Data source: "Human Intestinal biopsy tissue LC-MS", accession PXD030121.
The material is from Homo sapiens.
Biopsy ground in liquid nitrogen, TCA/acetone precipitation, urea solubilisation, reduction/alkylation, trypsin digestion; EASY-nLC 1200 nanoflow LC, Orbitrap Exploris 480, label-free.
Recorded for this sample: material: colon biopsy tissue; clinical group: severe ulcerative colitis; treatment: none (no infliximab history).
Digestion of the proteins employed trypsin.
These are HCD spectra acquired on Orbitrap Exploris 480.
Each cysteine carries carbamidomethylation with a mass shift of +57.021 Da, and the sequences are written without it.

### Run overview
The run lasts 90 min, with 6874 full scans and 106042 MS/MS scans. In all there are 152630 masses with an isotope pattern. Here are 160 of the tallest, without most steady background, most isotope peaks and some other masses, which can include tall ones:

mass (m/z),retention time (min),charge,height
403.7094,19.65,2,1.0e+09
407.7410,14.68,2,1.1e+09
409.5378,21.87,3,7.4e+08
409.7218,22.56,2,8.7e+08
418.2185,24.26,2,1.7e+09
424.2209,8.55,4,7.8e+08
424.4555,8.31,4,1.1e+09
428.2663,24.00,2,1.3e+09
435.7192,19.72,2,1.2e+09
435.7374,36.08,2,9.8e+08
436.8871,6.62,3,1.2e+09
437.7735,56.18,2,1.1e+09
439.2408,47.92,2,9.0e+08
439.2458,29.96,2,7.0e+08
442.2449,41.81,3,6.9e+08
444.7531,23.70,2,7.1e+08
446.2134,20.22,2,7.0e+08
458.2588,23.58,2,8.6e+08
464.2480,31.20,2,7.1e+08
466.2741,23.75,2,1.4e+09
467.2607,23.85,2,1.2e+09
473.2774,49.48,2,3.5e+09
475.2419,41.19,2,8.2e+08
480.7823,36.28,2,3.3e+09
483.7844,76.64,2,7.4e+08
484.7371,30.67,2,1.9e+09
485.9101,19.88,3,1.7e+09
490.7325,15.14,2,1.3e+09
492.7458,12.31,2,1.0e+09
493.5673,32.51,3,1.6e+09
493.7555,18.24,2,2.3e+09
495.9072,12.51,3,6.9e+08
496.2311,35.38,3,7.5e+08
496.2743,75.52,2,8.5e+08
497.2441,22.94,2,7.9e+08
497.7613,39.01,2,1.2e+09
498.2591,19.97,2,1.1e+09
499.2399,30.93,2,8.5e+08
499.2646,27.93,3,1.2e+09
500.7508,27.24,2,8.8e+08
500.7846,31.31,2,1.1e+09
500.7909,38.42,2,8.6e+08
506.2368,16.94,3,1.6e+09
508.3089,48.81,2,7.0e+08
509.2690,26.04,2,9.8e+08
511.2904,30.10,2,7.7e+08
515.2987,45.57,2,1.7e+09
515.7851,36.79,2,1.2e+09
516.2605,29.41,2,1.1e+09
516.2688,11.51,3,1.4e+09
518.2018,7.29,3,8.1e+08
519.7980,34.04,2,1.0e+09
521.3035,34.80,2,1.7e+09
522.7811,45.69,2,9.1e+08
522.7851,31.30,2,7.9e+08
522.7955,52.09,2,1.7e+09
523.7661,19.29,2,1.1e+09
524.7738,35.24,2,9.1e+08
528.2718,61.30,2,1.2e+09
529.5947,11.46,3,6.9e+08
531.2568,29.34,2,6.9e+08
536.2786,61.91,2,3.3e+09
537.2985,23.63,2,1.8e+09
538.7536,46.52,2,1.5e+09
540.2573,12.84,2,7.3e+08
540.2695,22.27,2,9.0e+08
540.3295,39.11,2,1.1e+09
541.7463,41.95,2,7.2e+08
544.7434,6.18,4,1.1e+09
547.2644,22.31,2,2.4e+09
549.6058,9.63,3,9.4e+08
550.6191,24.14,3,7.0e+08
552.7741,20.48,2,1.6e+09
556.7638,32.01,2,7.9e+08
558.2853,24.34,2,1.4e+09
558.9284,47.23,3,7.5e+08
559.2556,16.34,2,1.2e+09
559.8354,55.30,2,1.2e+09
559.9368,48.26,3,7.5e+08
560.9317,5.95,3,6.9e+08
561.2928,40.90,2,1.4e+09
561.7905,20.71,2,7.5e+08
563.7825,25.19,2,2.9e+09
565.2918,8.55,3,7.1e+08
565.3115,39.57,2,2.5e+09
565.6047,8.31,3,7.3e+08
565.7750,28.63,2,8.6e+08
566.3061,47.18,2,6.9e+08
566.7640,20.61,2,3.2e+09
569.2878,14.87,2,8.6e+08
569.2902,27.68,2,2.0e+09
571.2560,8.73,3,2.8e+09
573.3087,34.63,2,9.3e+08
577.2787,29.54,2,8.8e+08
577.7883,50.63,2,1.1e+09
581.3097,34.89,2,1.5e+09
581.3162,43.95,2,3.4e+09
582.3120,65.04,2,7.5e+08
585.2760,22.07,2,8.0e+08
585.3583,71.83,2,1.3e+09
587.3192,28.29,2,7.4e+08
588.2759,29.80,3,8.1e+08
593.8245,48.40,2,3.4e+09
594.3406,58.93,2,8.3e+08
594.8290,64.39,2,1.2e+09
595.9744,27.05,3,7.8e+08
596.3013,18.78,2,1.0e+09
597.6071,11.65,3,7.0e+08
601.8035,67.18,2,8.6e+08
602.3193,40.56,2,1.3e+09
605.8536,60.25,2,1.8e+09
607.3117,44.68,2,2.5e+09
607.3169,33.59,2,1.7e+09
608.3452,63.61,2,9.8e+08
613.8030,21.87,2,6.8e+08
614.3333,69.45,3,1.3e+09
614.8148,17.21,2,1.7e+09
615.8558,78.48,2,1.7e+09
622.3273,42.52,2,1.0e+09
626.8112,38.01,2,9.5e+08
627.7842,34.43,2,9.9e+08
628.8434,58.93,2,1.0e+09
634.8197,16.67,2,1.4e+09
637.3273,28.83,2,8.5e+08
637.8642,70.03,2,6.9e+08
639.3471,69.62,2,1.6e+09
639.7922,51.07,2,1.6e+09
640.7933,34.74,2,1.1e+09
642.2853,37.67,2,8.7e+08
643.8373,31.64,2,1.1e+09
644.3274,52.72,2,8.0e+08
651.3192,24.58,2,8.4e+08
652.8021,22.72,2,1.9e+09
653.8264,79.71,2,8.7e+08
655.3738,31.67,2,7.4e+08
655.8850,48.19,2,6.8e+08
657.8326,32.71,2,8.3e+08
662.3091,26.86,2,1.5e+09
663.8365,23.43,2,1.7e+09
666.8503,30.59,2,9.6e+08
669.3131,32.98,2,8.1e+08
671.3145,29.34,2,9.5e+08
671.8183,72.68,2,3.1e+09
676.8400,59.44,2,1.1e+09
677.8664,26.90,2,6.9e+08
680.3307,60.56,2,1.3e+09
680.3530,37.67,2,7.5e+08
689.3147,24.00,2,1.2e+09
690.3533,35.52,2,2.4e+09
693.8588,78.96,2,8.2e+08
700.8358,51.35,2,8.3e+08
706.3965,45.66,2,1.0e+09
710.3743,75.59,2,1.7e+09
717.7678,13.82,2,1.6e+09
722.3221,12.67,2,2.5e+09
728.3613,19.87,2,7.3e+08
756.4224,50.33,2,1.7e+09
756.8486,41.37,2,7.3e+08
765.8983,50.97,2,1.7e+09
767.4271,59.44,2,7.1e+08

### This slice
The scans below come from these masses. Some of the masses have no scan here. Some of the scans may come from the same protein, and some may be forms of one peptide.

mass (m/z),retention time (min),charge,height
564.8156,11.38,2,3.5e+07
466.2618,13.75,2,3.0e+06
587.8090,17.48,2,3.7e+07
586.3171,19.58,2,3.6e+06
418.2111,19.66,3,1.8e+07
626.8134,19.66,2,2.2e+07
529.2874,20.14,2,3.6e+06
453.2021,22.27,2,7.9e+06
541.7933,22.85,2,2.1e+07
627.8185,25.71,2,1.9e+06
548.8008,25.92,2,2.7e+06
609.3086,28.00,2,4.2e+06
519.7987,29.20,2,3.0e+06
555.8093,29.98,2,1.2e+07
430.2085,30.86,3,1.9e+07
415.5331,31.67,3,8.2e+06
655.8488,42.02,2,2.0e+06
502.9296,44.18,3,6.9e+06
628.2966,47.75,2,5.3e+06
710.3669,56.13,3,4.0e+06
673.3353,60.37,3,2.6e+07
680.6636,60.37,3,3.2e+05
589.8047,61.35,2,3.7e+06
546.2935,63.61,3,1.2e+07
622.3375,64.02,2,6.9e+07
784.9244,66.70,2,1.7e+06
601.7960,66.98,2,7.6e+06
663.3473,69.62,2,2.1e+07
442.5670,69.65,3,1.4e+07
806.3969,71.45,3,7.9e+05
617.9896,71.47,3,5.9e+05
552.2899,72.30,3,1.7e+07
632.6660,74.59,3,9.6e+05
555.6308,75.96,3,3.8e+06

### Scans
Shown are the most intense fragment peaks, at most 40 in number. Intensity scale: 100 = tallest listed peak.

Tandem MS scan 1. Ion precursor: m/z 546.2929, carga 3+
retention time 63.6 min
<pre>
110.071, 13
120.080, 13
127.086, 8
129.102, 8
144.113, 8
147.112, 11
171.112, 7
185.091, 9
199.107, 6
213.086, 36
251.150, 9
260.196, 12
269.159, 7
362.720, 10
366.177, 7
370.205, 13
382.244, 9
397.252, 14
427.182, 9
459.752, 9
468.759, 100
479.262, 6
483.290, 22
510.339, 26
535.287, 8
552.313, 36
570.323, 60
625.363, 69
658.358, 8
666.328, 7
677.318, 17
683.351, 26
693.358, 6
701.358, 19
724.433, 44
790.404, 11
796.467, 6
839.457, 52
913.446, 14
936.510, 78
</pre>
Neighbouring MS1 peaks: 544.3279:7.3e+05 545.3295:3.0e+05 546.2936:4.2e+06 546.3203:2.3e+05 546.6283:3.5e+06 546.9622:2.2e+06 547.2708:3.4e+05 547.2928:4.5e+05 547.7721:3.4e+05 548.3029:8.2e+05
Hits:
1. [Carbamyl]-TPKISMPDVDLHLK (85%)
Fragment matches:
- 110.07: imm. H
- 129.10: y1-H2O
- 147.11: y1
- 185.09: internal PD-CO
- 213.09: internal PD
- 251.15: internal LH
- 260.20: y2
- 362.72: y6^2+
- 366.18: internal DLH
- 370.21: b3
- 397.25: y3
- 427.18: internal PDVD
- 459.75: y8-H2O^2+
- 468.76: y8^2+
- 479.26: internal DLHL
- 483.29: b4
- 510.34: y4
- 552.31: b5-H2O
- 570.32: b5
- 625.36: y5
- 677.32: internal PDVDLH
- 683.35: b6-H2O
- 701.36: b6
- 724.43: y6
- 839.46: y7
- 913.45: b8
- 936.51: y8

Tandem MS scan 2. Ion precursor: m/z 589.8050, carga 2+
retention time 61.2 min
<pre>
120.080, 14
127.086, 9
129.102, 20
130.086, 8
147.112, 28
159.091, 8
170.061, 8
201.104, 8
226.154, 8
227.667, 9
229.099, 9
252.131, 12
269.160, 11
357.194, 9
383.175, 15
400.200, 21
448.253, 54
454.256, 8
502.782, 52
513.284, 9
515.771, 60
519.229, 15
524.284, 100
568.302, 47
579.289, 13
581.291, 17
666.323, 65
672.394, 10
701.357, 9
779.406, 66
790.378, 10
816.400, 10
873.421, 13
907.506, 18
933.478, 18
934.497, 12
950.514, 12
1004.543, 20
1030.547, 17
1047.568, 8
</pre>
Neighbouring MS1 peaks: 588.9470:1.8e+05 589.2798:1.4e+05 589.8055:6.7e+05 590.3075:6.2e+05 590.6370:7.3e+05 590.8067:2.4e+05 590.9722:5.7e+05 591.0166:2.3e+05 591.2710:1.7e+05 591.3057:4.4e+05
Hits:
1. MPK[Carbamyl]ISMPGFK (90%)
Fragment matches:
- 120.08: imm. F
- 129.10: y1-H2O
- 130.09: y1-NH3
- 147.11: y1
- 201.10: a2
- 229.10: b2
- 269.16: internal PK[Carbamyl]
- 383.18: b3-NH3
- 400.20: b3
- 448.25: y4
- 513.28: b4
- 515.77: y9-NH3^2+
- 524.28: y9^2+
- 579.29: y5
- 581.29: prec-NH3^2+
- 666.32: y6
- 779.41: y7
- 933.48: y8-NH3
- 950.51: y8
- 1030.55: y9-NH3
- 1047.57: y9

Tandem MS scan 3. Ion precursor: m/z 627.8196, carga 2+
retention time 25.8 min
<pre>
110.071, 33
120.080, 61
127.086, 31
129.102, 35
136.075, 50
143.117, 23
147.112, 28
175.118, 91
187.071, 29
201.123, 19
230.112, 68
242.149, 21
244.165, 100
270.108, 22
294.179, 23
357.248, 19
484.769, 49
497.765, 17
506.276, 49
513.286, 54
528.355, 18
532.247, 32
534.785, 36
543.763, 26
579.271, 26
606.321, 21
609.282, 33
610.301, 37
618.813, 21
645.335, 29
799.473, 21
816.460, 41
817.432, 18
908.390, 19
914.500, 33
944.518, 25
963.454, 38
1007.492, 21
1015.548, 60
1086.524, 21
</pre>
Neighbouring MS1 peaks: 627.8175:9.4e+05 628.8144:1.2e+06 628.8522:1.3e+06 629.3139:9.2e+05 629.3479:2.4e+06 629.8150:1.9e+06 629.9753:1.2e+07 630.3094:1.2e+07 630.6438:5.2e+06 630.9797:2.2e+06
Hits:
1. GEGPDGDVK[Carbamyl]LPK (90%)
Fragment matches:
- 129.10: y1-H2O
- 147.11: y1
- 187.07: b2
- 244.17: y2
- 270.11: internal GPD
- 357.25: y3
- 497.77: y9-NH3^2+
- 506.28: y9^2+
- 528.36: y4
- 534.79: y10^2+
- 618.81: prec-H2O^2+
- 799.47: y7
- 914.50: y8

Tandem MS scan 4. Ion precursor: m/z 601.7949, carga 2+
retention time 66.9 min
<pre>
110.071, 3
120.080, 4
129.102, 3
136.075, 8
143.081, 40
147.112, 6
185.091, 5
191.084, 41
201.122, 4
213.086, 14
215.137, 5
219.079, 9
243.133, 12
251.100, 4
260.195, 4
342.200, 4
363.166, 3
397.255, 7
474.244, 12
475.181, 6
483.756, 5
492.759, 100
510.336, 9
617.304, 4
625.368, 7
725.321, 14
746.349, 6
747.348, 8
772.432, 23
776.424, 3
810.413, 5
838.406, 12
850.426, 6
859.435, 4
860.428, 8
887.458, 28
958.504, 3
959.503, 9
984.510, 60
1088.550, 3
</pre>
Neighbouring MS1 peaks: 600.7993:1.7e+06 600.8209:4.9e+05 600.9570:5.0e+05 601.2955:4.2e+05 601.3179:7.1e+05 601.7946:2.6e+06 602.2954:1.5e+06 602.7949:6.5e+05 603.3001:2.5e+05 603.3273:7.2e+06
Hits:
1. SMPDFDLHLK (99%)
Fragment matches:
- 110.07: imm. H
- 120.08: imm. F
- 129.10: y1-H2O
- 147.11: y1
- 185.09: internal PD-CO
- 191.08: a2
- 213.09: internal PD
- 219.08: b2
- 260.20: y2
- 397.26: y3
- 475.18: internal PDFD
- 483.76: y8-H2O^2+
- 492.76: y8^2+
- 510.34: y4
- 625.37: y5
- 725.32: internal PDFDLH
- 772.43: y6
- 887.46: y7
- 984.51: y8

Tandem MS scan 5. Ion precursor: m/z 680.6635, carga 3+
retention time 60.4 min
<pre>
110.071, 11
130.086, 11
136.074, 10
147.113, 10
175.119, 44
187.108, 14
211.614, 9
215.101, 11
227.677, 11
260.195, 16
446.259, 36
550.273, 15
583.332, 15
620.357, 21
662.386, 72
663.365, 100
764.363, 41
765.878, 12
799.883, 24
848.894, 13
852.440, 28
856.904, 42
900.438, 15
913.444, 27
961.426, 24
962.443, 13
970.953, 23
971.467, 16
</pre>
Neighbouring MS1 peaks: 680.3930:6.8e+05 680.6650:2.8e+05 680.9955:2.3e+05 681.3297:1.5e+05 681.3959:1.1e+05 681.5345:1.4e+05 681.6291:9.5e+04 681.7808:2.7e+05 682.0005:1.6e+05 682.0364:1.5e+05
Hits:
1. VDINAPDVDVQGPDWHLK with a sodium ion in place of a proton (+21.982 Da); the site is not settled (90%)
Fragment matches:
- 110.07: imm. H
- 130.09: y1-NH3
- 147.11: y1
- 187.11: a2
- 215.10: b2
- 260.20: y2
- 583.33: y4
- 764.36: y13^2+
- 799.88: y14^2+
- 852.44: y7
- 856.90: y15^2+
- 913.44: y16^2+
- 961.43: b9
- 962.44: y17-NH3^2+
- 970.95: y17^2+

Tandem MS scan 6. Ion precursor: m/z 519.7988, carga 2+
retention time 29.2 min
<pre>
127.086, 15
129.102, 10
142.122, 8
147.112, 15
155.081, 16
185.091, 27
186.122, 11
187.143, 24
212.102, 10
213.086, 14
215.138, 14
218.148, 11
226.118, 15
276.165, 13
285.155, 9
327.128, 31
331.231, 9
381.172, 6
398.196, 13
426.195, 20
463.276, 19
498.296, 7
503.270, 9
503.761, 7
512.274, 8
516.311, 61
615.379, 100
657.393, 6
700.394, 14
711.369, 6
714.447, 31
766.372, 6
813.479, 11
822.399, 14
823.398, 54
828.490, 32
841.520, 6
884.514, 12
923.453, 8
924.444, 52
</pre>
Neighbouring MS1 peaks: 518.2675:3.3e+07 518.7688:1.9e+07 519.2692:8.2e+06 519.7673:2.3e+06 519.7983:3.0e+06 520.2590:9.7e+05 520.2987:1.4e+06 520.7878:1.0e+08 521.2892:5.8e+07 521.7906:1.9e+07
Hits:
1. GPALDIK[Carbamyl]GPK (40%)
Fragment matches:
- 127.09: a2
- 129.10: y1-H2O
- 147.11: y1
- 155.08: b2
- 226.12: b3
- 700.39: y6
- 813.48: y7
- 884.51: y8

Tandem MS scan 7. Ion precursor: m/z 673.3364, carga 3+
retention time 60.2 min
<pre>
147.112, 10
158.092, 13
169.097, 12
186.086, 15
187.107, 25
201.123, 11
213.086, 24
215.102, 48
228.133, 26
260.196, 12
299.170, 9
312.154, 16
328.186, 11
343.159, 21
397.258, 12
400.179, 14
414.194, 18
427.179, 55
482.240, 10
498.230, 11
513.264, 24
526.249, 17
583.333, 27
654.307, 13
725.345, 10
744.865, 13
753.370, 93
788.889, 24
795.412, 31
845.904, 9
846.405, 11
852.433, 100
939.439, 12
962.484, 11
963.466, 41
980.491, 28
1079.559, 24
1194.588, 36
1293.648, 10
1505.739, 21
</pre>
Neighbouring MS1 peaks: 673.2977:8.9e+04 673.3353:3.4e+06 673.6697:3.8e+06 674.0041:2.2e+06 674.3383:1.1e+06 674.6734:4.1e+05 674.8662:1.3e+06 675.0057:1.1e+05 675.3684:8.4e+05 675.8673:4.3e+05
Relative to scan 5, this peptide measures about 21.98 Da lighter. Shared peaks include that scan's b2, y1, y2, y4 and y7. Moved by the same mass, divided by the ion's charge: scan 5's b9 to 939.44, y13^2+ to 753.37, y14^2+ to 788.89, y15^2+ to 845.90.
Hits:
1. VDINAPDVDVQGPDWHLK (99%)
Fragment matches:
- 147.11: y1
- 158.09: internal NA-CO
- 169.10: internal AP
- 186.09: internal NA
- 187.11: a2
- 213.09: internal PD
- 215.10: b2
- 228.13: internal IN
- 260.20: y2
- 299.17: internal INA
- 312.15: internal PDV
- 328.19: b3
- 343.16: internal DIN
- 397.26: y3
- 400.18: internal DVQG
- 414.19: internal DINA
- 427.18: internal PDVD
- 482.24: y8-NH3^2+
- 513.26: b5
- 526.25: internal PDVDV
- 583.33: y4
- 654.31: internal PDVDVQ
- 725.35: b7
- 753.37: y13^2+
- 788.89: y14^2+
- 795.41: y6
- 845.90: y15^2+
- 846.41: y15^2+ isotope
- 852.43: y7
- 939.44: b9
- 962.48: y8-H2O
- 963.47: y8-NH3
- 980.49: y8
- 1079.56: y9
- 1194.59: y10
- 1293.65: y11
- 1505.74: y13

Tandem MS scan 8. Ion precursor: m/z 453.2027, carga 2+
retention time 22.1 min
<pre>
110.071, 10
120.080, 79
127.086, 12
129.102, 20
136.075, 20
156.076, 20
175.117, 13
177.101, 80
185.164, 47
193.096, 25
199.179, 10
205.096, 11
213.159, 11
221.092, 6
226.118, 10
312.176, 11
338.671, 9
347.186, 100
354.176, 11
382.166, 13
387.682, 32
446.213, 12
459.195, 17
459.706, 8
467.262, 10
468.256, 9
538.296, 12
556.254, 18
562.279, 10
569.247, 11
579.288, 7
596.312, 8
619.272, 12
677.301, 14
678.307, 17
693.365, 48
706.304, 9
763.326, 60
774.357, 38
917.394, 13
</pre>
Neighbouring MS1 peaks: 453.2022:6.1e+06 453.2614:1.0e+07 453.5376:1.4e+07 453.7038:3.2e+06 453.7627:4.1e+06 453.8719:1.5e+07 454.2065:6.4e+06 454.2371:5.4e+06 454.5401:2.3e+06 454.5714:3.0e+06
Hits:
1. MPDMHFK (95%)
Fragment matches:
- 110.07: imm. H
- 120.08: imm. F
- 129.10: y1-H2O
- 387.68: y6^2+
- 562.28: y4
- 677.30: y5
- 774.36: y6

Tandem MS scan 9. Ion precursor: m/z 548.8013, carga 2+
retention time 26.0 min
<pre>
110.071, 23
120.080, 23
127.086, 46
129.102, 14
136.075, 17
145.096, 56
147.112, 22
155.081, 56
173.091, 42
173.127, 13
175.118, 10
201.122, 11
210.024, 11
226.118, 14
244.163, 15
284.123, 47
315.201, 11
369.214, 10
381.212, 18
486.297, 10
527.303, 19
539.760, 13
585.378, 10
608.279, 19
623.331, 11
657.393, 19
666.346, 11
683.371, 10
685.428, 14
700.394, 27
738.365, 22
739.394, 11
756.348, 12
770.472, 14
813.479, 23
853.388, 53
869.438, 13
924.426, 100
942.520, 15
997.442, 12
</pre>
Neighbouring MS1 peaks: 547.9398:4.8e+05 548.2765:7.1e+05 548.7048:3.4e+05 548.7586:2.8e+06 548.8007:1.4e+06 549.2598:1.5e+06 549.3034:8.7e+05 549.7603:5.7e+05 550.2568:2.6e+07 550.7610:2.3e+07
Hits:
1. GPEIDVK[Carbamyl]APK (90%)
Fragment matches:
- 127.09: a2
- 129.10: y1-H2O
- 147.11: y1
- 155.08: b2
- 244.16: y2
- 284.12: b3
- 315.20: y3
- 486.30: y4
- 683.37: y6-NH3
- 700.39: y6
- 813.48: y7
- 942.52: y8

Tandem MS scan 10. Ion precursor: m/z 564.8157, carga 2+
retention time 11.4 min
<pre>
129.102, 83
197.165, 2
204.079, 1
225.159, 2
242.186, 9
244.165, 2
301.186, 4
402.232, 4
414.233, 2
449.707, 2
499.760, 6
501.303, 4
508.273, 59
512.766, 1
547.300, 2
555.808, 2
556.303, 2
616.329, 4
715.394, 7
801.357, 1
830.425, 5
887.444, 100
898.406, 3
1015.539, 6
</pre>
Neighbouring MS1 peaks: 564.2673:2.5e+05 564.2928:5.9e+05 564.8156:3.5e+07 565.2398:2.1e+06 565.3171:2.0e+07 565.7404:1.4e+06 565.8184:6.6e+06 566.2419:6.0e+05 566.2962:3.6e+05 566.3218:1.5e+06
Hits:
1. IKGDVDVTGPK (95%)
Fragment matches:
- 129.10: y1-H2O
- 225.16: b2-NH3
- 242.19: b2
- 244.17: y2
- 301.19: y3
- 402.23: y4
- 414.23: b4
- 499.76: y10-NH3^2+
- 501.30: y5
- 508.27: y10^2+
- 555.81: prec-H2O^2+
- 556.30: prec-NH3^2+
- 616.33: y6
- 715.39: y7
- 830.43: y8
- 887.44: y9
- 1015.54: y10

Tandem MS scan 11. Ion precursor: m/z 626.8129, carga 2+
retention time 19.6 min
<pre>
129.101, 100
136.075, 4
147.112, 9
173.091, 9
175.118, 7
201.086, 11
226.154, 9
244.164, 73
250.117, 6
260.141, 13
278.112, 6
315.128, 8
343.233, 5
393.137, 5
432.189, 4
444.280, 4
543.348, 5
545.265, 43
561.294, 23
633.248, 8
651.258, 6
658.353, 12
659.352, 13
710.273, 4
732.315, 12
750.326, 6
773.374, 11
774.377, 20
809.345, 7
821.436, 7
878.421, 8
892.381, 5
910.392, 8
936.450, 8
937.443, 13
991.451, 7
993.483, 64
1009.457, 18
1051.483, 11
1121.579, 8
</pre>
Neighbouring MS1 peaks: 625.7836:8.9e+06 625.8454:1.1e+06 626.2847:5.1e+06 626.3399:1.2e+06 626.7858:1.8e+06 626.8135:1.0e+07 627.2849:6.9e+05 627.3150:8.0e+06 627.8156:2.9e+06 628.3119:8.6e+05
Hits:
1. MKGDYDVTVPK (99%)
Fragment matches:
- 129.10: y1-H2O
- 136.08: imm. Y
- 147.11: y1
- 226.15: y2-H2O
- 244.16: y2
- 260.14: b2
- 343.23: y3
- 432.19: b4
- 444.28: y4
- 543.35: y5
- 561.29: y10^2+
- 710.27: b6
- 809.35: b7
- 821.44: y7
- 892.38: b8-H2O
- 910.39: b8
- 991.45: b9-H2O
- 993.48: y9
- 1009.46: b9
- 1121.58: y10
Likely co-fragmented peptide: AENYDIPSADR, 2+, precursor 625.78. Ions: y1 175.12, b2 201.09, b3 315.13, y5 545.27, y6 658.35, y7 773.37

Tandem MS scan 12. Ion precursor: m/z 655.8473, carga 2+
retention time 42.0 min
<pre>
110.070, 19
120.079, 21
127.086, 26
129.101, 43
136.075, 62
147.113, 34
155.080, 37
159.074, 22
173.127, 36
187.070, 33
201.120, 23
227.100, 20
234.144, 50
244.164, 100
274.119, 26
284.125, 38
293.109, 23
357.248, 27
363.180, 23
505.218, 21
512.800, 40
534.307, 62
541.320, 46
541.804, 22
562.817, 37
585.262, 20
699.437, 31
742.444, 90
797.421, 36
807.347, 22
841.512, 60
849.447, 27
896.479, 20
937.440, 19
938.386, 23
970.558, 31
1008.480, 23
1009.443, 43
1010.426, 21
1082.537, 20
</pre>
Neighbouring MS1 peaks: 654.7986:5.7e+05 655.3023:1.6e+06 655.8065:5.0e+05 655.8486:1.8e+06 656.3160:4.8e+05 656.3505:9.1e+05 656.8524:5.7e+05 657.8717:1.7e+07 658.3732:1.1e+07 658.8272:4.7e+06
Hits:
1. GEGPEVDVK[Carbamyl]LPK (90%)
Fragment matches:
- 129.10: y1-H2O
- 147.11: y1
- 159.07: a2
- 187.07: b2
- 244.16: y2
- 284.13: internal EGP
- 357.25: y3
- 534.31: y9^2+
- 562.82: y10^2+
- 742.44: y6
- 841.51: y7
- 970.56: y8

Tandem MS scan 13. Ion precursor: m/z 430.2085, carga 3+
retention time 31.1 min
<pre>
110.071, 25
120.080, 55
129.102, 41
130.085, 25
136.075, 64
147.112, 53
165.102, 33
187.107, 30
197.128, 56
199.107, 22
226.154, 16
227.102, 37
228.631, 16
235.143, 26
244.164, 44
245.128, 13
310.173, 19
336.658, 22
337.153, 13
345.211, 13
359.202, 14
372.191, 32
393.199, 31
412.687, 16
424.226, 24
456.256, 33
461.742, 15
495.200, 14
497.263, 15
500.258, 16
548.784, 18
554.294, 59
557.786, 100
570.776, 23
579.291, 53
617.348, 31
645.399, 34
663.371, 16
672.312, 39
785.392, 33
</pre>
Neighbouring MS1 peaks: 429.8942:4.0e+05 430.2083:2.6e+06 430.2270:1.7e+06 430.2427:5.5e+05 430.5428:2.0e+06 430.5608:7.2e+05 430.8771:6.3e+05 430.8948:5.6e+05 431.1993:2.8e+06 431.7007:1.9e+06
Hits:
1. MPEMHFK[Carbamyl]TPK (85%)
Fragment matches:
- 110.07: imm. H
- 120.08: imm. F
- 129.10: y1-H2O
- 130.09: y1-NH3
- 147.11: y1
- 226.15: y2-H2O
- 244.16: y2
- 345.21: y3
- 495.20: internal PEMH
- 570.78: y9-NH3^2+
- 579.29: y9^2+
- 663.37: y5

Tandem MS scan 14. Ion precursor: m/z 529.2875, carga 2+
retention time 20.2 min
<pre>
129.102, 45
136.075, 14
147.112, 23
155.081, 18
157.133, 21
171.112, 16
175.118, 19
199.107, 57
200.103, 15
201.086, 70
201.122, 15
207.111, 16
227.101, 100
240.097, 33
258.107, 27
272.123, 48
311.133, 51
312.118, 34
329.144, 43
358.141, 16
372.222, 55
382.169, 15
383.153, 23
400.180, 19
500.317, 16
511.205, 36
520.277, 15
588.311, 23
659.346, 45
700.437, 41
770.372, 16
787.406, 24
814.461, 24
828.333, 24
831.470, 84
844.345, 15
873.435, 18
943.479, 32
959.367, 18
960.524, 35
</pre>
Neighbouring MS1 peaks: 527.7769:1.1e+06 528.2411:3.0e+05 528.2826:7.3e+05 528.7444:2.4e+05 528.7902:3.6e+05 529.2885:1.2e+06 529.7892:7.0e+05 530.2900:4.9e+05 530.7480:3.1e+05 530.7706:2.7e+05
Hits:
1. PEMSIKPQK (99%)
Fragment matches:
- 129.10: y1-H2O
- 147.11: y1
- 199.11: a2
- 227.10: b2
- 358.14: b3
- 372.22: y3
- 500.32: y4
- 520.28: prec-H2O^2+
- 700.44: y6
- 831.47: y7
- 943.48: y8-NH3

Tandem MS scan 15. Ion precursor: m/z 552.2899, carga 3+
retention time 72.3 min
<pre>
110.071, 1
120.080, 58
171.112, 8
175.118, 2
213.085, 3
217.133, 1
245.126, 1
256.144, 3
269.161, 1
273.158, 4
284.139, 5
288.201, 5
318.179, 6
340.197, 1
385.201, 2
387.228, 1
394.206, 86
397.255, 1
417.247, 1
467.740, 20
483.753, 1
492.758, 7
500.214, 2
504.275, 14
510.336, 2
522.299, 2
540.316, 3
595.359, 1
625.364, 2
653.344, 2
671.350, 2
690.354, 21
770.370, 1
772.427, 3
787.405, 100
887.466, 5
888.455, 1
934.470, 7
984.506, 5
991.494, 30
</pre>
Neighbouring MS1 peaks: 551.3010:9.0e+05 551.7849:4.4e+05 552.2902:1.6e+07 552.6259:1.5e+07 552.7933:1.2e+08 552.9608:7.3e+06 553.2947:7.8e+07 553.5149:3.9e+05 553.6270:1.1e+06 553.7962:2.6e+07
Relative to scan 4, the neutral mass is about 452.27 Da heavier. Shared peaks include scan 4's y3, y4, y5, y6, y7, y8 and y8^2+. Moved by the same mass: that scan's b2 to 671.35 (b6 here).
Hits:
1. [Carbamyl]-APKISMPDFDLHLK (50%)
2. APK[Carbamyl]ISMPDFDLHLK (20%)
The site of the modification is ambiguous.
Fragment matches, assuming the first:
- 110.07: imm. H
- 120.08: imm. F
- 340.20: b3
- 397.26: y3
- 483.75: y8-H2O^2+
- 492.76: y8^2+
- 510.34: y4
- 522.30: b5-H2O
- 540.32: b5
- 625.36: y5
- 653.34: b6-H2O
- 671.35: b6
- 772.43: y6
- 887.47: y7
- 984.51: y8

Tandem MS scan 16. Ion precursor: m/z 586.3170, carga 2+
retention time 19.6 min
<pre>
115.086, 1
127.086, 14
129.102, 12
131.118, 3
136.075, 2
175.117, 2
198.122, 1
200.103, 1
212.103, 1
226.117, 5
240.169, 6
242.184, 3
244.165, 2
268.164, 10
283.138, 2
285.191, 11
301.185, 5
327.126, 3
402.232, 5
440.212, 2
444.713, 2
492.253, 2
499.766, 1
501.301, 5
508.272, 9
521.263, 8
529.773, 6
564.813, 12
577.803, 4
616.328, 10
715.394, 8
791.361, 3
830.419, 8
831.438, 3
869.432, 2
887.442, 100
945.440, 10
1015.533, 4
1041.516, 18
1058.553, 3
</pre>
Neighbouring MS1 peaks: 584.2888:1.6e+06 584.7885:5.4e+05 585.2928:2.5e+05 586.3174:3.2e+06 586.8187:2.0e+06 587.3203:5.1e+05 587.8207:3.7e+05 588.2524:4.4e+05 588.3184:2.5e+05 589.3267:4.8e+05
Against scan 10, the neutral mass is about 43.00 Da heavier. The peaks in common include that scan's y2, y3, y4, y5, y6, y7, y8 and y9. Shifted by that mass, divided by the ion's charge: scan 10's b2 to 285.19, y10^2+ to 529.77.
Hits:
1. IK[Carbamyl]GDVDVTGPK (90%)
Fragment matches:
- 129.10: y1-H2O
- 244.17: y2
- 268.16: b2-NH3
- 285.19: b2
- 301.19: y3
- 402.23: y4
- 440.21: b4-NH3
- 501.30: y5
- 521.26: y10-NH3^2+
- 529.77: y10^2+
- 577.80: prec-NH3^2+
- 616.33: y6
- 715.39: y7
- 830.42: y8
- 869.43: y9-H2O
- 887.44: y9
- 1041.52: y10-NH3

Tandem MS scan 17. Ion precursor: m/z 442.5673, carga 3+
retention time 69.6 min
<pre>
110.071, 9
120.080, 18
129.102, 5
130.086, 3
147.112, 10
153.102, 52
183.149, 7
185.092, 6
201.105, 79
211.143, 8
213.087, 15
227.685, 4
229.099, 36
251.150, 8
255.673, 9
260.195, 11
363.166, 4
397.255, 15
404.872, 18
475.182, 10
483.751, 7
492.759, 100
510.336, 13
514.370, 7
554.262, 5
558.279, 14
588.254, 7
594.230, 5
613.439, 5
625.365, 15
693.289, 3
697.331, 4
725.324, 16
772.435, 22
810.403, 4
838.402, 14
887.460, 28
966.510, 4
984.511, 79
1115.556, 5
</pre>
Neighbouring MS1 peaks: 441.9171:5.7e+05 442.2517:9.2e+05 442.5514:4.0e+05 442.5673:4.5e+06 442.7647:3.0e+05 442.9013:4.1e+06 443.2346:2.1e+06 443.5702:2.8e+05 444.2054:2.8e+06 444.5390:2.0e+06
Hits:
1. IPMPDFDLHLK (99%)
Fragment matches:
- 110.07: imm. H
- 120.08: imm. F
- 129.10: y1-H2O
- 130.09: y1-NH3
- 147.11: y1
- 183.15: a2
- 185.09: internal PD-CO
- 201.11: internal PM-CO
- 211.14: b2
- 213.09: internal PD
- 229.10: internal PM
- 251.15: internal LH
- 255.67: y4^2+
- 260.20: y2
- 397.26: y3
- 404.87: y10^3+
- 475.18: internal PDFD
- 483.75: y8-H2O^2+
- 492.76: y8^2+
- 510.34: y4
- 554.26: b5
- 558.28: y9^2+
- 625.37: y5
- 725.32: internal PDFDLH
- 772.44: y6
- 887.46: y7
- 966.51: y8-H2O
- 984.51: y8
- 1115.56: y9

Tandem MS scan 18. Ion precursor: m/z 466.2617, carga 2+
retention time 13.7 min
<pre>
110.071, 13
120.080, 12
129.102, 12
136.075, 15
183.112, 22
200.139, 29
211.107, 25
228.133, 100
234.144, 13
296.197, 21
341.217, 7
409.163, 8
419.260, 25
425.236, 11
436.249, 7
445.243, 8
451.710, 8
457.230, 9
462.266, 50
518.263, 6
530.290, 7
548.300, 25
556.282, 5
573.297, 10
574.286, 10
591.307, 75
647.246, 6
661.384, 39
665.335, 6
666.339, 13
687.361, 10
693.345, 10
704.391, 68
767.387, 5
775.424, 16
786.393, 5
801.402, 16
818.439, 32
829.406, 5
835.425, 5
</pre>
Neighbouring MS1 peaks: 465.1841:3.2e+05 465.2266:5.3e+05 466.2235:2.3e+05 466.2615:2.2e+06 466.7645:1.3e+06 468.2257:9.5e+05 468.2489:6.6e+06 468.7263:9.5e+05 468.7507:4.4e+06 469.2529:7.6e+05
Hits:
1. LNIEGK[Carbamyl]SK (90%)
Fragment matches:
- 129.10: y1-H2O
- 200.14: a2
- 211.11: b2-NH3
- 228.13: b2
- 234.14: y2
- 341.22: b3
- 445.24: y4-NH3
- 462.27: y4
- 573.30: y5-H2O
- 574.29: y5-NH3
- 591.31: y5
- 687.36: y6-NH3
- 704.39: y6
- 801.40: y7-NH3
- 818.44: y7

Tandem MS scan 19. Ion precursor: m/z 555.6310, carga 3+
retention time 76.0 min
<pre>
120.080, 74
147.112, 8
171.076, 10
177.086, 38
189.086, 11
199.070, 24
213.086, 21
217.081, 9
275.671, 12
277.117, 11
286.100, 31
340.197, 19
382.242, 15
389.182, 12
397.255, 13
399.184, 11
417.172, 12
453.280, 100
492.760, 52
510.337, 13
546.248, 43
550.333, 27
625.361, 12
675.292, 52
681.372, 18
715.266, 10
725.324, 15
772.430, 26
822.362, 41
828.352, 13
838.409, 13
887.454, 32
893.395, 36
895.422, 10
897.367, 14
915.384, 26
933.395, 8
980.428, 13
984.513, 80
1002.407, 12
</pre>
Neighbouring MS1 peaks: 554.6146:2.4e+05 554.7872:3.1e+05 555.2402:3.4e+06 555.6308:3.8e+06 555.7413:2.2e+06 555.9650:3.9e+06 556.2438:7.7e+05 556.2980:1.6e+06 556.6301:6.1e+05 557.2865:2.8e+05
Relative to scan 17, the neutral mass is about 339.19 Da heavier. The peaks in common include that scan's y1, y3, y4, y5, y6, y7, y8 and y8^2+. Moved by the same mass: that scan's b2 to 550.33 (b5 here).
Hits:
1. [Carbamyl]-APKIPMPDFDLHLK (85%)
Fragment matches:
- 120.08: imm. F
- 147.11: y1
- 213.09: internal PD
- 275.67: b5^2+
- 340.20: b3
- 397.26: y3
- 453.28: b4
- 492.76: y8^2+
- 510.34: y4
- 550.33: b5
- 625.36: y5
- 681.37: b6
- 725.32: internal PDFDLH
- 772.43: y6
- 887.45: y7
- 984.51: y8

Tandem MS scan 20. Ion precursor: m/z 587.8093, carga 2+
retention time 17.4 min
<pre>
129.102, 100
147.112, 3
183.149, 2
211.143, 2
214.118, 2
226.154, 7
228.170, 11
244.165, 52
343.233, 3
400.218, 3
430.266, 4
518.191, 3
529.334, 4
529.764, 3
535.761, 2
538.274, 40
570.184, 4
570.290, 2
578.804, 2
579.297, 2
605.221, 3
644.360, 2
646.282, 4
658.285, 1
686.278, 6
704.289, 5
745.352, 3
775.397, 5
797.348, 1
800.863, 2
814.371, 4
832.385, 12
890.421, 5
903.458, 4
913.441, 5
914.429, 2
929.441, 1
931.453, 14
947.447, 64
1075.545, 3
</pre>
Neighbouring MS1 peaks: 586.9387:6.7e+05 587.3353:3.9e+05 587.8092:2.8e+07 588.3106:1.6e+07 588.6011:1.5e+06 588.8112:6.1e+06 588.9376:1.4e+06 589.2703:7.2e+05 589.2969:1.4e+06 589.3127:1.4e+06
Hits:
1. VKGDMDVSVPK (99%)
Fragment matches:
- 129.10: y1-H2O
- 147.11: y1
- 211.14: b2-NH3
- 226.15: y2-H2O
- 228.17: b2
- 244.17: y2
- 343.23: y3
- 400.22: b4
- 430.27: y4
- 529.33: y5
- 529.76: y10-NH3^2+
- 538.27: y10^2+
- 578.80: prec-H2O^2+
- 579.30: prec-NH3^2+
- 644.36: y6
- 646.28: b6
- 745.35: b7
- 775.40: y7
- 814.37: b8-H2O
- 832.39: b8
- 890.42: y8
- 903.46: a9
- 913.44: b9-H2O
- 914.43: b9-NH3
- 929.44: y9-H2O
- 931.45: b9
- 947.45: y9
- 1075.55: y10

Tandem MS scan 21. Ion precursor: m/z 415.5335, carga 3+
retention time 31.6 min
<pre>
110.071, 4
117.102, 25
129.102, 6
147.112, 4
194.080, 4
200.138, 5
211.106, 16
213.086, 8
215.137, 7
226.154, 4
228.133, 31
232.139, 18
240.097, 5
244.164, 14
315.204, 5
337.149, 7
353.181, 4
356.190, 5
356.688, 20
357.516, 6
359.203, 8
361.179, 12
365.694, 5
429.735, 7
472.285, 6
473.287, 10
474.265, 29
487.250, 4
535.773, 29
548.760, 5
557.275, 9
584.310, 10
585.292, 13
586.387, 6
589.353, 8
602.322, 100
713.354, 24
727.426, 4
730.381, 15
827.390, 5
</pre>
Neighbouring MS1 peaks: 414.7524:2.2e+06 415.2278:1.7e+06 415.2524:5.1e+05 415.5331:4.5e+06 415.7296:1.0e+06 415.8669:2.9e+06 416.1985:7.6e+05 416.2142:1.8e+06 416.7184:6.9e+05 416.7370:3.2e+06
Hits: no peptide assigned

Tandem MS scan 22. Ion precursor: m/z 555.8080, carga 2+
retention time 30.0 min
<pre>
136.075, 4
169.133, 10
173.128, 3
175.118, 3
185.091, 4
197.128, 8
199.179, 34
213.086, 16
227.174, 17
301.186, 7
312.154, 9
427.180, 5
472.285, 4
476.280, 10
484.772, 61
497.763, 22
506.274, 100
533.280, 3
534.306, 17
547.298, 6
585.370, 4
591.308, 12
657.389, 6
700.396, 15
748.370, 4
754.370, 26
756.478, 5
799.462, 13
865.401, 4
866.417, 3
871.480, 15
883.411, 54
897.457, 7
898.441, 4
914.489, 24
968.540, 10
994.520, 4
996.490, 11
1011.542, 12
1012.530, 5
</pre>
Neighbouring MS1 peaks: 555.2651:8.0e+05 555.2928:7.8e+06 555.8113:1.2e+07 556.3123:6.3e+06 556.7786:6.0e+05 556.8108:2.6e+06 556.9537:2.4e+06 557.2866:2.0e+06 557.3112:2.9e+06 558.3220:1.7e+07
Hits:
1. VPDVDIK[Carbamyl]GPK (85%)
Fragment matches:
- 169.13: a2
- 185.09: internal PD-CO
- 197.13: b2
- 213.09: internal PD
- 301.19: y3
- 312.15: b3
- 427.18: internal PDVD
- 472.29: y4
- 497.76: y9-NH3^2+
- 506.27: y9^2+
- 547.30: prec-NH3^2+
- 585.37: y5
- 700.40: y6
- 799.46: y7
- 897.46: y8-NH3
- 914.49: y8
- 994.52: y9-NH3
- 1011.54: y9

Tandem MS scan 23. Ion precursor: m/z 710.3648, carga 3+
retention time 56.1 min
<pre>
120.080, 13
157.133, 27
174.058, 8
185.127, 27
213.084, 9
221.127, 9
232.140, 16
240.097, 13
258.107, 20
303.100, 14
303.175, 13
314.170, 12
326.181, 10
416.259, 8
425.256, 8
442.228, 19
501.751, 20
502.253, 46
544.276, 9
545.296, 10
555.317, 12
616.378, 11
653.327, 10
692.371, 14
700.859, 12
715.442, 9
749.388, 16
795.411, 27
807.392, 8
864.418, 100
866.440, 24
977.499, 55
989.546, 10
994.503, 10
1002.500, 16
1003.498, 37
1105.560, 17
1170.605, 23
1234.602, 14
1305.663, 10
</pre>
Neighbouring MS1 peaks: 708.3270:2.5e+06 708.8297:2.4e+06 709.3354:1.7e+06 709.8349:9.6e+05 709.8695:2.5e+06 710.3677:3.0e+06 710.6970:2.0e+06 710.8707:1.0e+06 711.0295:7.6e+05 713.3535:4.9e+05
Hits:
1. GPK[Carbamyl]VDVNAPDVQAPDWHLK (35%)
Fragment matches:
- 314.17: internal VDV
- 326.18: b3
- 425.26: b4
- 653.33: y11^2+
- 795.41: y6
- 807.39: b8-NH3
- 866.44: y7
- 977.50: y8-NH3
- 994.50: y8
- 1305.66: y11

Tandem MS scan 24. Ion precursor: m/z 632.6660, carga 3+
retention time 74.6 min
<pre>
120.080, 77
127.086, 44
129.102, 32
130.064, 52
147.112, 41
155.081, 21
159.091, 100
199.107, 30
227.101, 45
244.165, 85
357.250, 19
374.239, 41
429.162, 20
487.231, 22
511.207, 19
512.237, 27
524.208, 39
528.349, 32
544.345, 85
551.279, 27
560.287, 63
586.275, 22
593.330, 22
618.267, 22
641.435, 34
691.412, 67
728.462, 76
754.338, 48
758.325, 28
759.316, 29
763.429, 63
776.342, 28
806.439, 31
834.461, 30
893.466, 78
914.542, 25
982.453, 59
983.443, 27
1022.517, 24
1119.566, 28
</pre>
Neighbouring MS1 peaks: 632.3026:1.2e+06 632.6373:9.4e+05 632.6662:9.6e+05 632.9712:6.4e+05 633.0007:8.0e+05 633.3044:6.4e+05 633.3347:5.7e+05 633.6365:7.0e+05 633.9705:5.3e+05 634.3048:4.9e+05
Hits:
1. APDVEGQGLDWSLK[Carbamyl]IPK (90%)
Fragment matches:
- 129.10: y1-H2O
- 147.11: y1
- 159.09: imm. W
- 244.17: y2
- 357.25: y3
- 512.24: b5
- 528.35: y4
- 641.44: y5
- 728.46: y6
- 754.34: b8
- 914.54: y7
- 982.45: b10

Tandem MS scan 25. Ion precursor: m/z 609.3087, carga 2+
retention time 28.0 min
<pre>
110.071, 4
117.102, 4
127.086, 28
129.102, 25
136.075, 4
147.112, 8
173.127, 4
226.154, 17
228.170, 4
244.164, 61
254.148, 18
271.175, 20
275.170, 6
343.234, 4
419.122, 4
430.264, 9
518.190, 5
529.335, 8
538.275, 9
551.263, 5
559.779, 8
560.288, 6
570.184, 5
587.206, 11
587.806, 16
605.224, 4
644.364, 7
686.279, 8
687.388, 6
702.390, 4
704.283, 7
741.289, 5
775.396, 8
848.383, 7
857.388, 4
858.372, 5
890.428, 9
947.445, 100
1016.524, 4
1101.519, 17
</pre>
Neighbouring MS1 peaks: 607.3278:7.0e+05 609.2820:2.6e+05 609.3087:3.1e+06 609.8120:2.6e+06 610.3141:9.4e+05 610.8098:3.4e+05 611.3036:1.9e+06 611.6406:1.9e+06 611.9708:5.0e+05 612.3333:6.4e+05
Against scan 20, the neutral mass is about 43.00 Da heavier. Shared peaks include that scan's y2, y3, y4, y5, y6, y7, y8 and y9. Shifted by that mass, divided by the ion's charge: scan 20's b2 to 271.18, y10^2+ to 559.78.
Hits:
1. VK[Carbamyl]GDMDVSVPK (85%)
Fragment matches:
- 129.10: y1-H2O
- 147.11: y1
- 226.15: y2-H2O
- 244.16: y2
- 254.15: b2-NH3
- 271.18: b2
- 343.23: y3
- 419.12: internal GDMD
- 430.26: y4
- 529.34: y5
- 551.26: y10-NH3^2+
- 559.78: y10^2+
- 644.36: y6
- 775.40: y7
- 857.39: b8-H2O
- 858.37: b8-NH3
- 890.43: y8
- 947.45: y9
- 1101.52: y10-NH3

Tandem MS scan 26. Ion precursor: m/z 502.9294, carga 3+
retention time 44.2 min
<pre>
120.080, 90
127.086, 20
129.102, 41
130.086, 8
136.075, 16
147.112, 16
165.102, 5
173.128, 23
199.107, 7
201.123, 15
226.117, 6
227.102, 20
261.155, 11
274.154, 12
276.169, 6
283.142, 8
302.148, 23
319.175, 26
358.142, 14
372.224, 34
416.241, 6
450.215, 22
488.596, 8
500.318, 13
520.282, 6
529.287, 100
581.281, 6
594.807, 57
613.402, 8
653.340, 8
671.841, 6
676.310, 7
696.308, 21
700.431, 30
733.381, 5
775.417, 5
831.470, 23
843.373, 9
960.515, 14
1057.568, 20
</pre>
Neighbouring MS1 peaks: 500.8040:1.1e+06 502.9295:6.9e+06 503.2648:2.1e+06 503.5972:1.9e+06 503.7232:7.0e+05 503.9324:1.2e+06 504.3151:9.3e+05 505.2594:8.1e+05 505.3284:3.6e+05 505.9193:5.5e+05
Against scan 14, the neutral mass is about 449.21 Da heavier. Shared peaks include scan 14's y1, y3, y4, y6 and y7. Moved by the same mass: scan 14's b2 to 676.31 (b5 here).
Hits:
1. FK[Carbamyl]MPEMSIKPQK (60%)
2. [Carbamyl]-FKMPEMSIKPQK (25%)
The site of the modification is ambiguous.
Fragment matches, assuming the first:
- 120.08: imm. F
- 129.10: y1-H2O
- 130.09: y1-NH3
- 147.11: y1
- 173.13: internal SI-CO
- 199.11: internal PE-CO
- 201.12: internal SI
- 226.12: internal PQ
- 227.10: internal PE
- 302.15: b2-NH3
- 319.18: b2
- 358.14: internal MPE
- 372.22: y3
- 416.24: y7^2+
- 450.22: b3
- 500.32: y4
- 520.28: y9-H2O^2+
- 529.29: y9^2+
- 594.81: y10^2+
- 613.40: y5
- 676.31: b5
- 700.43: y6
- 831.47: y7
- 960.52: y8
- 1057.57: y9

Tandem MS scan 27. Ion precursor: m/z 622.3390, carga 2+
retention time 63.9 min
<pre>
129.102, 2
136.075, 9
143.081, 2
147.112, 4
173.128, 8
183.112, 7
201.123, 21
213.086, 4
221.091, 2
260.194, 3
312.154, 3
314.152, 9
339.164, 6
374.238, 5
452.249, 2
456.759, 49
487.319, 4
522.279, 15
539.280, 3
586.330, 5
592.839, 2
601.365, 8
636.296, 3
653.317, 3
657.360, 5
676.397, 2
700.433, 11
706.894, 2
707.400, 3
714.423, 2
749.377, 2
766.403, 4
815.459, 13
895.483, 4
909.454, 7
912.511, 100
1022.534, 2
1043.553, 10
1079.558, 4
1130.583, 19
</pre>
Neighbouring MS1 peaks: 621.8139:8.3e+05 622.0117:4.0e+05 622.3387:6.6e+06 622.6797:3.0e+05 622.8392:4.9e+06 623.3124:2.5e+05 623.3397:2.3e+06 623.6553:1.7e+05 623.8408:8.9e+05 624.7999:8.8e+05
Hits:
1. ISMPDVNLNLK (99%)
Fragment matches:
- 129.10: y1-H2O
- 147.11: y1
- 173.13: a2
- 183.11: b2-H2O
- 201.12: b2
- 213.09: internal PD
- 260.19: y2
- 312.15: internal PDV
- 314.15: b3-H2O
- 374.24: y3
- 456.76: y8^2+
- 487.32: y4
- 522.28: y9^2+
- 539.28: internal PDVNL
- 601.37: y5
- 700.43: y6
- 815.46: y7
- 895.48: y8-NH3
- 912.51: y8
- 1043.55: y9
- 1079.56: b10-H2O
- 1130.58: y10

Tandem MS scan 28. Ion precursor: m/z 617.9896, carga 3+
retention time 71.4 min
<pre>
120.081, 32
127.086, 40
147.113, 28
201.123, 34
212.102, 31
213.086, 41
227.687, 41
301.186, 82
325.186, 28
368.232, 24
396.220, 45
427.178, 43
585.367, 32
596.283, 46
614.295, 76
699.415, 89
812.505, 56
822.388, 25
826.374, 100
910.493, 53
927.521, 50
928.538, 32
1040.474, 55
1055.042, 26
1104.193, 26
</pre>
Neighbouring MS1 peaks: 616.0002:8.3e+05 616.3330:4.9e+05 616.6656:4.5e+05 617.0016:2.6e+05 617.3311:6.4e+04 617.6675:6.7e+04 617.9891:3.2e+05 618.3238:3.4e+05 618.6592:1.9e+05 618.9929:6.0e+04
Hits:
1. APNISMPDVDLNLK[Carbamyl]GPK (90%)
Fragment matches:
- 147.11: y1
- 201.12: internal IS
- 212.10: internal PN
- 213.09: internal PD
- 301.19: y3
- 325.19: internal PNI
- 396.22: b4
- 427.18: internal PDVD
- 585.37: y5
- 596.28: b6-H2O
- 614.30: b6
- 699.42: y6
- 812.51: y7
- 826.37: b8
- 910.49: y8-NH3
- 927.52: y8
- 1040.47: b10

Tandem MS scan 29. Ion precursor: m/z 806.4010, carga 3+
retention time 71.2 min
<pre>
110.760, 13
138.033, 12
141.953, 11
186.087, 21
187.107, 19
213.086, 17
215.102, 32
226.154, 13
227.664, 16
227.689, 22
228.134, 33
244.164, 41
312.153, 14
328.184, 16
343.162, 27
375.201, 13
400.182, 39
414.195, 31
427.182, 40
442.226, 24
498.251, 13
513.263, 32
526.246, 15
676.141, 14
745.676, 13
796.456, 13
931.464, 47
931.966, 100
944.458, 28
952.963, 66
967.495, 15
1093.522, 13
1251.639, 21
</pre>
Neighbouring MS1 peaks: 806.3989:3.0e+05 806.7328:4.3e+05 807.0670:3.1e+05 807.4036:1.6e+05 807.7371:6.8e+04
Hits:
1. VDINAPDVDVQGPDWHLK[Carbamyl]MPK (35%)
Fragment matches:
- 187.11: a2
- 215.10: b2
- 226.15: y2-H2O
- 244.16: y2
- 312.15: internal PDV
- 328.18: b3
- 375.20: y3
- 400.18: internal DVQG
- 414.20: internal DINA
- 427.18: internal PDVD
- 442.23: b4
- 513.26: b5
- 526.25: internal PDVDV
- 796.46: y6
- 944.46: y16-NH3^2+
- 952.96: y16^2+
- 1093.52: y19-NH3^2+
- 1251.64: y10

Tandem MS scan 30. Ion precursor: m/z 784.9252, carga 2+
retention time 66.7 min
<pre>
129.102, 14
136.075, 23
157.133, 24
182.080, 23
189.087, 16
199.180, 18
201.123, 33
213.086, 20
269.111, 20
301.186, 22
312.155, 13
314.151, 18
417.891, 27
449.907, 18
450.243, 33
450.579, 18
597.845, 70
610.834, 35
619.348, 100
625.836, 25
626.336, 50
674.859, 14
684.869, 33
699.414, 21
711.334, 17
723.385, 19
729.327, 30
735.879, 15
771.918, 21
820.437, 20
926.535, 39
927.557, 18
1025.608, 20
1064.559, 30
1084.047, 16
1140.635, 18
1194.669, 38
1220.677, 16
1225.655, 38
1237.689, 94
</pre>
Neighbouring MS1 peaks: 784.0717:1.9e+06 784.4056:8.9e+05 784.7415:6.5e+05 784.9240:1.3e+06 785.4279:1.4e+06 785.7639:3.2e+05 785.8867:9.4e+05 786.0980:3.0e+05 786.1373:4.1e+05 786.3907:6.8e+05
Relative to scan 27, this peptide measures about 325.17 Da heavier. Shared peaks include scan 27's b2. Shifted by that mass: that scan's y3 to 699.41 (y6 here), y5 to 926.54 (y8 here), y6 to 1025.61 (y9 here), y7 to 1140.64 (y10 here), y8 to 1237.69 (y11 here).
Hits:
1. ISMPDVNLNLK[Carbamyl]GPK (85%)
Fragment matches:
- 129.10: y1-H2O
- 201.12: b2
- 213.09: internal PD
- 301.19: y3
- 312.16: internal PDV
- 314.15: b3-H2O
- 610.83: y11-NH3^2+
- 619.35: y11^2+
- 625.84: b11-H2O^2+
- 684.87: y12^2+
- 699.41: y6
- 926.54: y8
- 1025.61: y9
- 1140.64: y10
- 1237.69: y11

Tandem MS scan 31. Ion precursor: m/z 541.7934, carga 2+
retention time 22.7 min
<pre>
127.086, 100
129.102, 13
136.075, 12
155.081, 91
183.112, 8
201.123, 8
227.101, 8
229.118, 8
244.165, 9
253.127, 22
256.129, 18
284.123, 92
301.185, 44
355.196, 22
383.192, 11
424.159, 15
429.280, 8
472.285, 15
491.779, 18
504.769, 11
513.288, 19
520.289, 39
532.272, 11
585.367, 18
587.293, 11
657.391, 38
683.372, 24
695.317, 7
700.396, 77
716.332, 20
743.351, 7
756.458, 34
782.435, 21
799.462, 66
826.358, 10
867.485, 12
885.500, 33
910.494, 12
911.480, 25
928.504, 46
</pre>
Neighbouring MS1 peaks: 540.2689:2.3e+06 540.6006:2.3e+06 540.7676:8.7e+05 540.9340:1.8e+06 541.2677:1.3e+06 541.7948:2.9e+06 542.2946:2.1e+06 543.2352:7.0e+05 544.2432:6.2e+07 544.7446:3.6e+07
Hits:
1. GPEVDIK[Carbamyl]GPK (45%)
2. GPEVDLK[Carbamyl]GPK (45%)
The sequence fits with Ile and with Leu.
Fragment matches, assuming the first:
- 127.09: a2
- 129.10: y1-H2O
- 155.08: b2
- 201.12: internal EV-CO
- 227.10: internal PE
- 229.12: internal EV
- 244.17: y2
- 256.13: a3
- 284.12: b3
- 301.19: y3
- 355.20: a4
- 383.19: b4
- 472.29: y4
- 504.77: y9-NH3^2+
- 513.29: y9^2+
- 585.37: y5
- 683.37: y6-NH3
- 700.40: y6
- 782.44: y7-NH3
- 799.46: y7
- 910.49: y8-H2O
- 911.48: y8-NH3
- 928.50: y8

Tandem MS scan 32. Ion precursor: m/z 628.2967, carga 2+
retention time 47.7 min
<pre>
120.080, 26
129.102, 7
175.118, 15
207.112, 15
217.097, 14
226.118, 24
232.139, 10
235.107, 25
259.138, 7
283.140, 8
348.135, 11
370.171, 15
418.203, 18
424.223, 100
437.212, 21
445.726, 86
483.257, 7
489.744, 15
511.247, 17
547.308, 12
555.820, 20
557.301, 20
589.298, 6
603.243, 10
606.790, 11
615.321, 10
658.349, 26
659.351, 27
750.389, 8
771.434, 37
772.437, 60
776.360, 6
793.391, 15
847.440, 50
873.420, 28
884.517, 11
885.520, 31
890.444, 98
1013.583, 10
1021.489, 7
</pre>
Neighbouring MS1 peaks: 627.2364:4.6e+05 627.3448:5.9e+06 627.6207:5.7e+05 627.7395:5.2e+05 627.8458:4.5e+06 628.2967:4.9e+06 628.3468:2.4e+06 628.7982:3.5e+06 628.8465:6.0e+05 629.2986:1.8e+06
Hits:
1. FSMPGFK[Carbamyl]GEGR (90%)
Fragment matches:
- 120.08: imm. F
- 175.12: y1
- 207.11: a2
- 217.10: b2-H2O
- 232.14: y2
- 235.11: b2
- 348.14: b3-H2O
- 418.20: y4
- 437.21: y8-NH3^2+
- 445.73: y8^2+
- 511.25: y9^2+
- 589.30: y5
- 776.36: y7-NH3
- 793.39: y7
- 873.42: y8-NH3
- 890.44: y8
- 1021.49: y9

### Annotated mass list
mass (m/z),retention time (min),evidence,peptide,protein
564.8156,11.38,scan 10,IKGDVDVTGPK,AHNAK
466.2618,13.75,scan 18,LNIEGK[Carbamyl]SK,AHNAK
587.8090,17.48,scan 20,VKGDMDVSVPK,AHNAK
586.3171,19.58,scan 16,IK[Carbamyl]GDVDVTGPK,AHNAK
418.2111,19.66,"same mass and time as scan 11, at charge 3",MKGDYDVTVPK,AHNAK
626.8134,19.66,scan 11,MKGDYDVTVPK,AHNAK
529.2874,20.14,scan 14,PEMSIKPQK,AHNAK
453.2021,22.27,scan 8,MPDMHFK,AHNAK
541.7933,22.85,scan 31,GPEVDIK[Carbamyl]GPK (I or L uncertain),AHNAK
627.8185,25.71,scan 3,GEGPDGDVK[Carbamyl]LPK,AHNAK
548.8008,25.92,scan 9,GPEIDVK[Carbamyl]APK,AHNAK
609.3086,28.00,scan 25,VK[Carbamyl]GDMDVSVPK,AHNAK
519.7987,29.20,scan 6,GPALDIK[Carbamyl]GPK (only a guess),"AHNAK, if the peptide is right"
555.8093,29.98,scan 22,VPDVDIK[Carbamyl]GPK,AHNAK
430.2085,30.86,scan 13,MPEMHFK[Carbamyl]TPK,AHNAK
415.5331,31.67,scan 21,unlabelled,-
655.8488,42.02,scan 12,GEGPEVDVK[Carbamyl]LPK,AHNAK
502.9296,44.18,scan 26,FK[Carbamyl]MPEMSIKPQK (site uncertain),AHNAK
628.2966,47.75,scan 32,FSMPGFK[Carbamyl]GEGR,AHNAK
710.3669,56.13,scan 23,GPK[Carbamyl]VDVNAPDVQAPDWHLK (only a guess),"AHNAK, if the peptide is right"
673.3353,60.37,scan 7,VDINAPDVDVQGPDWHLK,AHNAK
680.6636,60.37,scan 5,"VDINAPDVDVQGPDWHLK and a sodium ion in place of a proton (+21.982 Da), position not fixed by the fragments",AHNAK
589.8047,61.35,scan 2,MPK[Carbamyl]ISMPGFK,AHNAK
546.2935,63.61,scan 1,[Carbamyl]-TPKISMPDVDLHLK,AHNAK
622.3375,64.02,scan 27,ISMPDVNLNLK,AHNAK
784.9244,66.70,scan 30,ISMPDVNLNLK[Carbamyl]GPK,AHNAK
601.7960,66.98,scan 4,SMPDFDLHLK,AHNAK
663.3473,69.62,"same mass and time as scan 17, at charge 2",IPMPDFDLHLK,AHNAK
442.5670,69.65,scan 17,IPMPDFDLHLK,AHNAK
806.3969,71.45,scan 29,VDINAPDVDVQGPDWHLK[Carbamyl]MPK (only a guess),"AHNAK, if the peptide is right"
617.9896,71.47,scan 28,APNISMPDVDLNLK[Carbamyl]GPK,AHNAK
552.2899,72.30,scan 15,[Carbamyl]-APKISMPDFDLHLK (uncertain),"AHNAK, if the peptide is right"
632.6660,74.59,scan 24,APDVEGQGLDWSLK[Carbamyl]IPK,AHNAK
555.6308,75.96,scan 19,[Carbamyl]-APKIPMPDFDLHLK,AHNAK

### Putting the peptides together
- Scans 1, 2, 3, 4, 5, 7, 8, 9, 10, 11, 12, 13, 14, 16, 17, 18, 19, 20, 22, 24, 25, 26, 27, 28, 30, 31 and 32: 24 peptides of Neuroblast differentiation-associated protein AHNAK (AHNAK, Q09666). These scans cover residues 1112-1128, 1185-1205, 1262-1272, 1354-1363, 1397-1408, 1439-1450, 1465-1475, 1610-1619, 1667-1677, 1912-1918, 2184-2197, 2450-2466, 2580-2589, 2610-2619, 2653-2664, 2771-2780, 2849-2859, 2960-2973, 3132-3149 and 3341-3348 of its 5890 residues. Scans 6, 15, 23 and 29 may belong here too.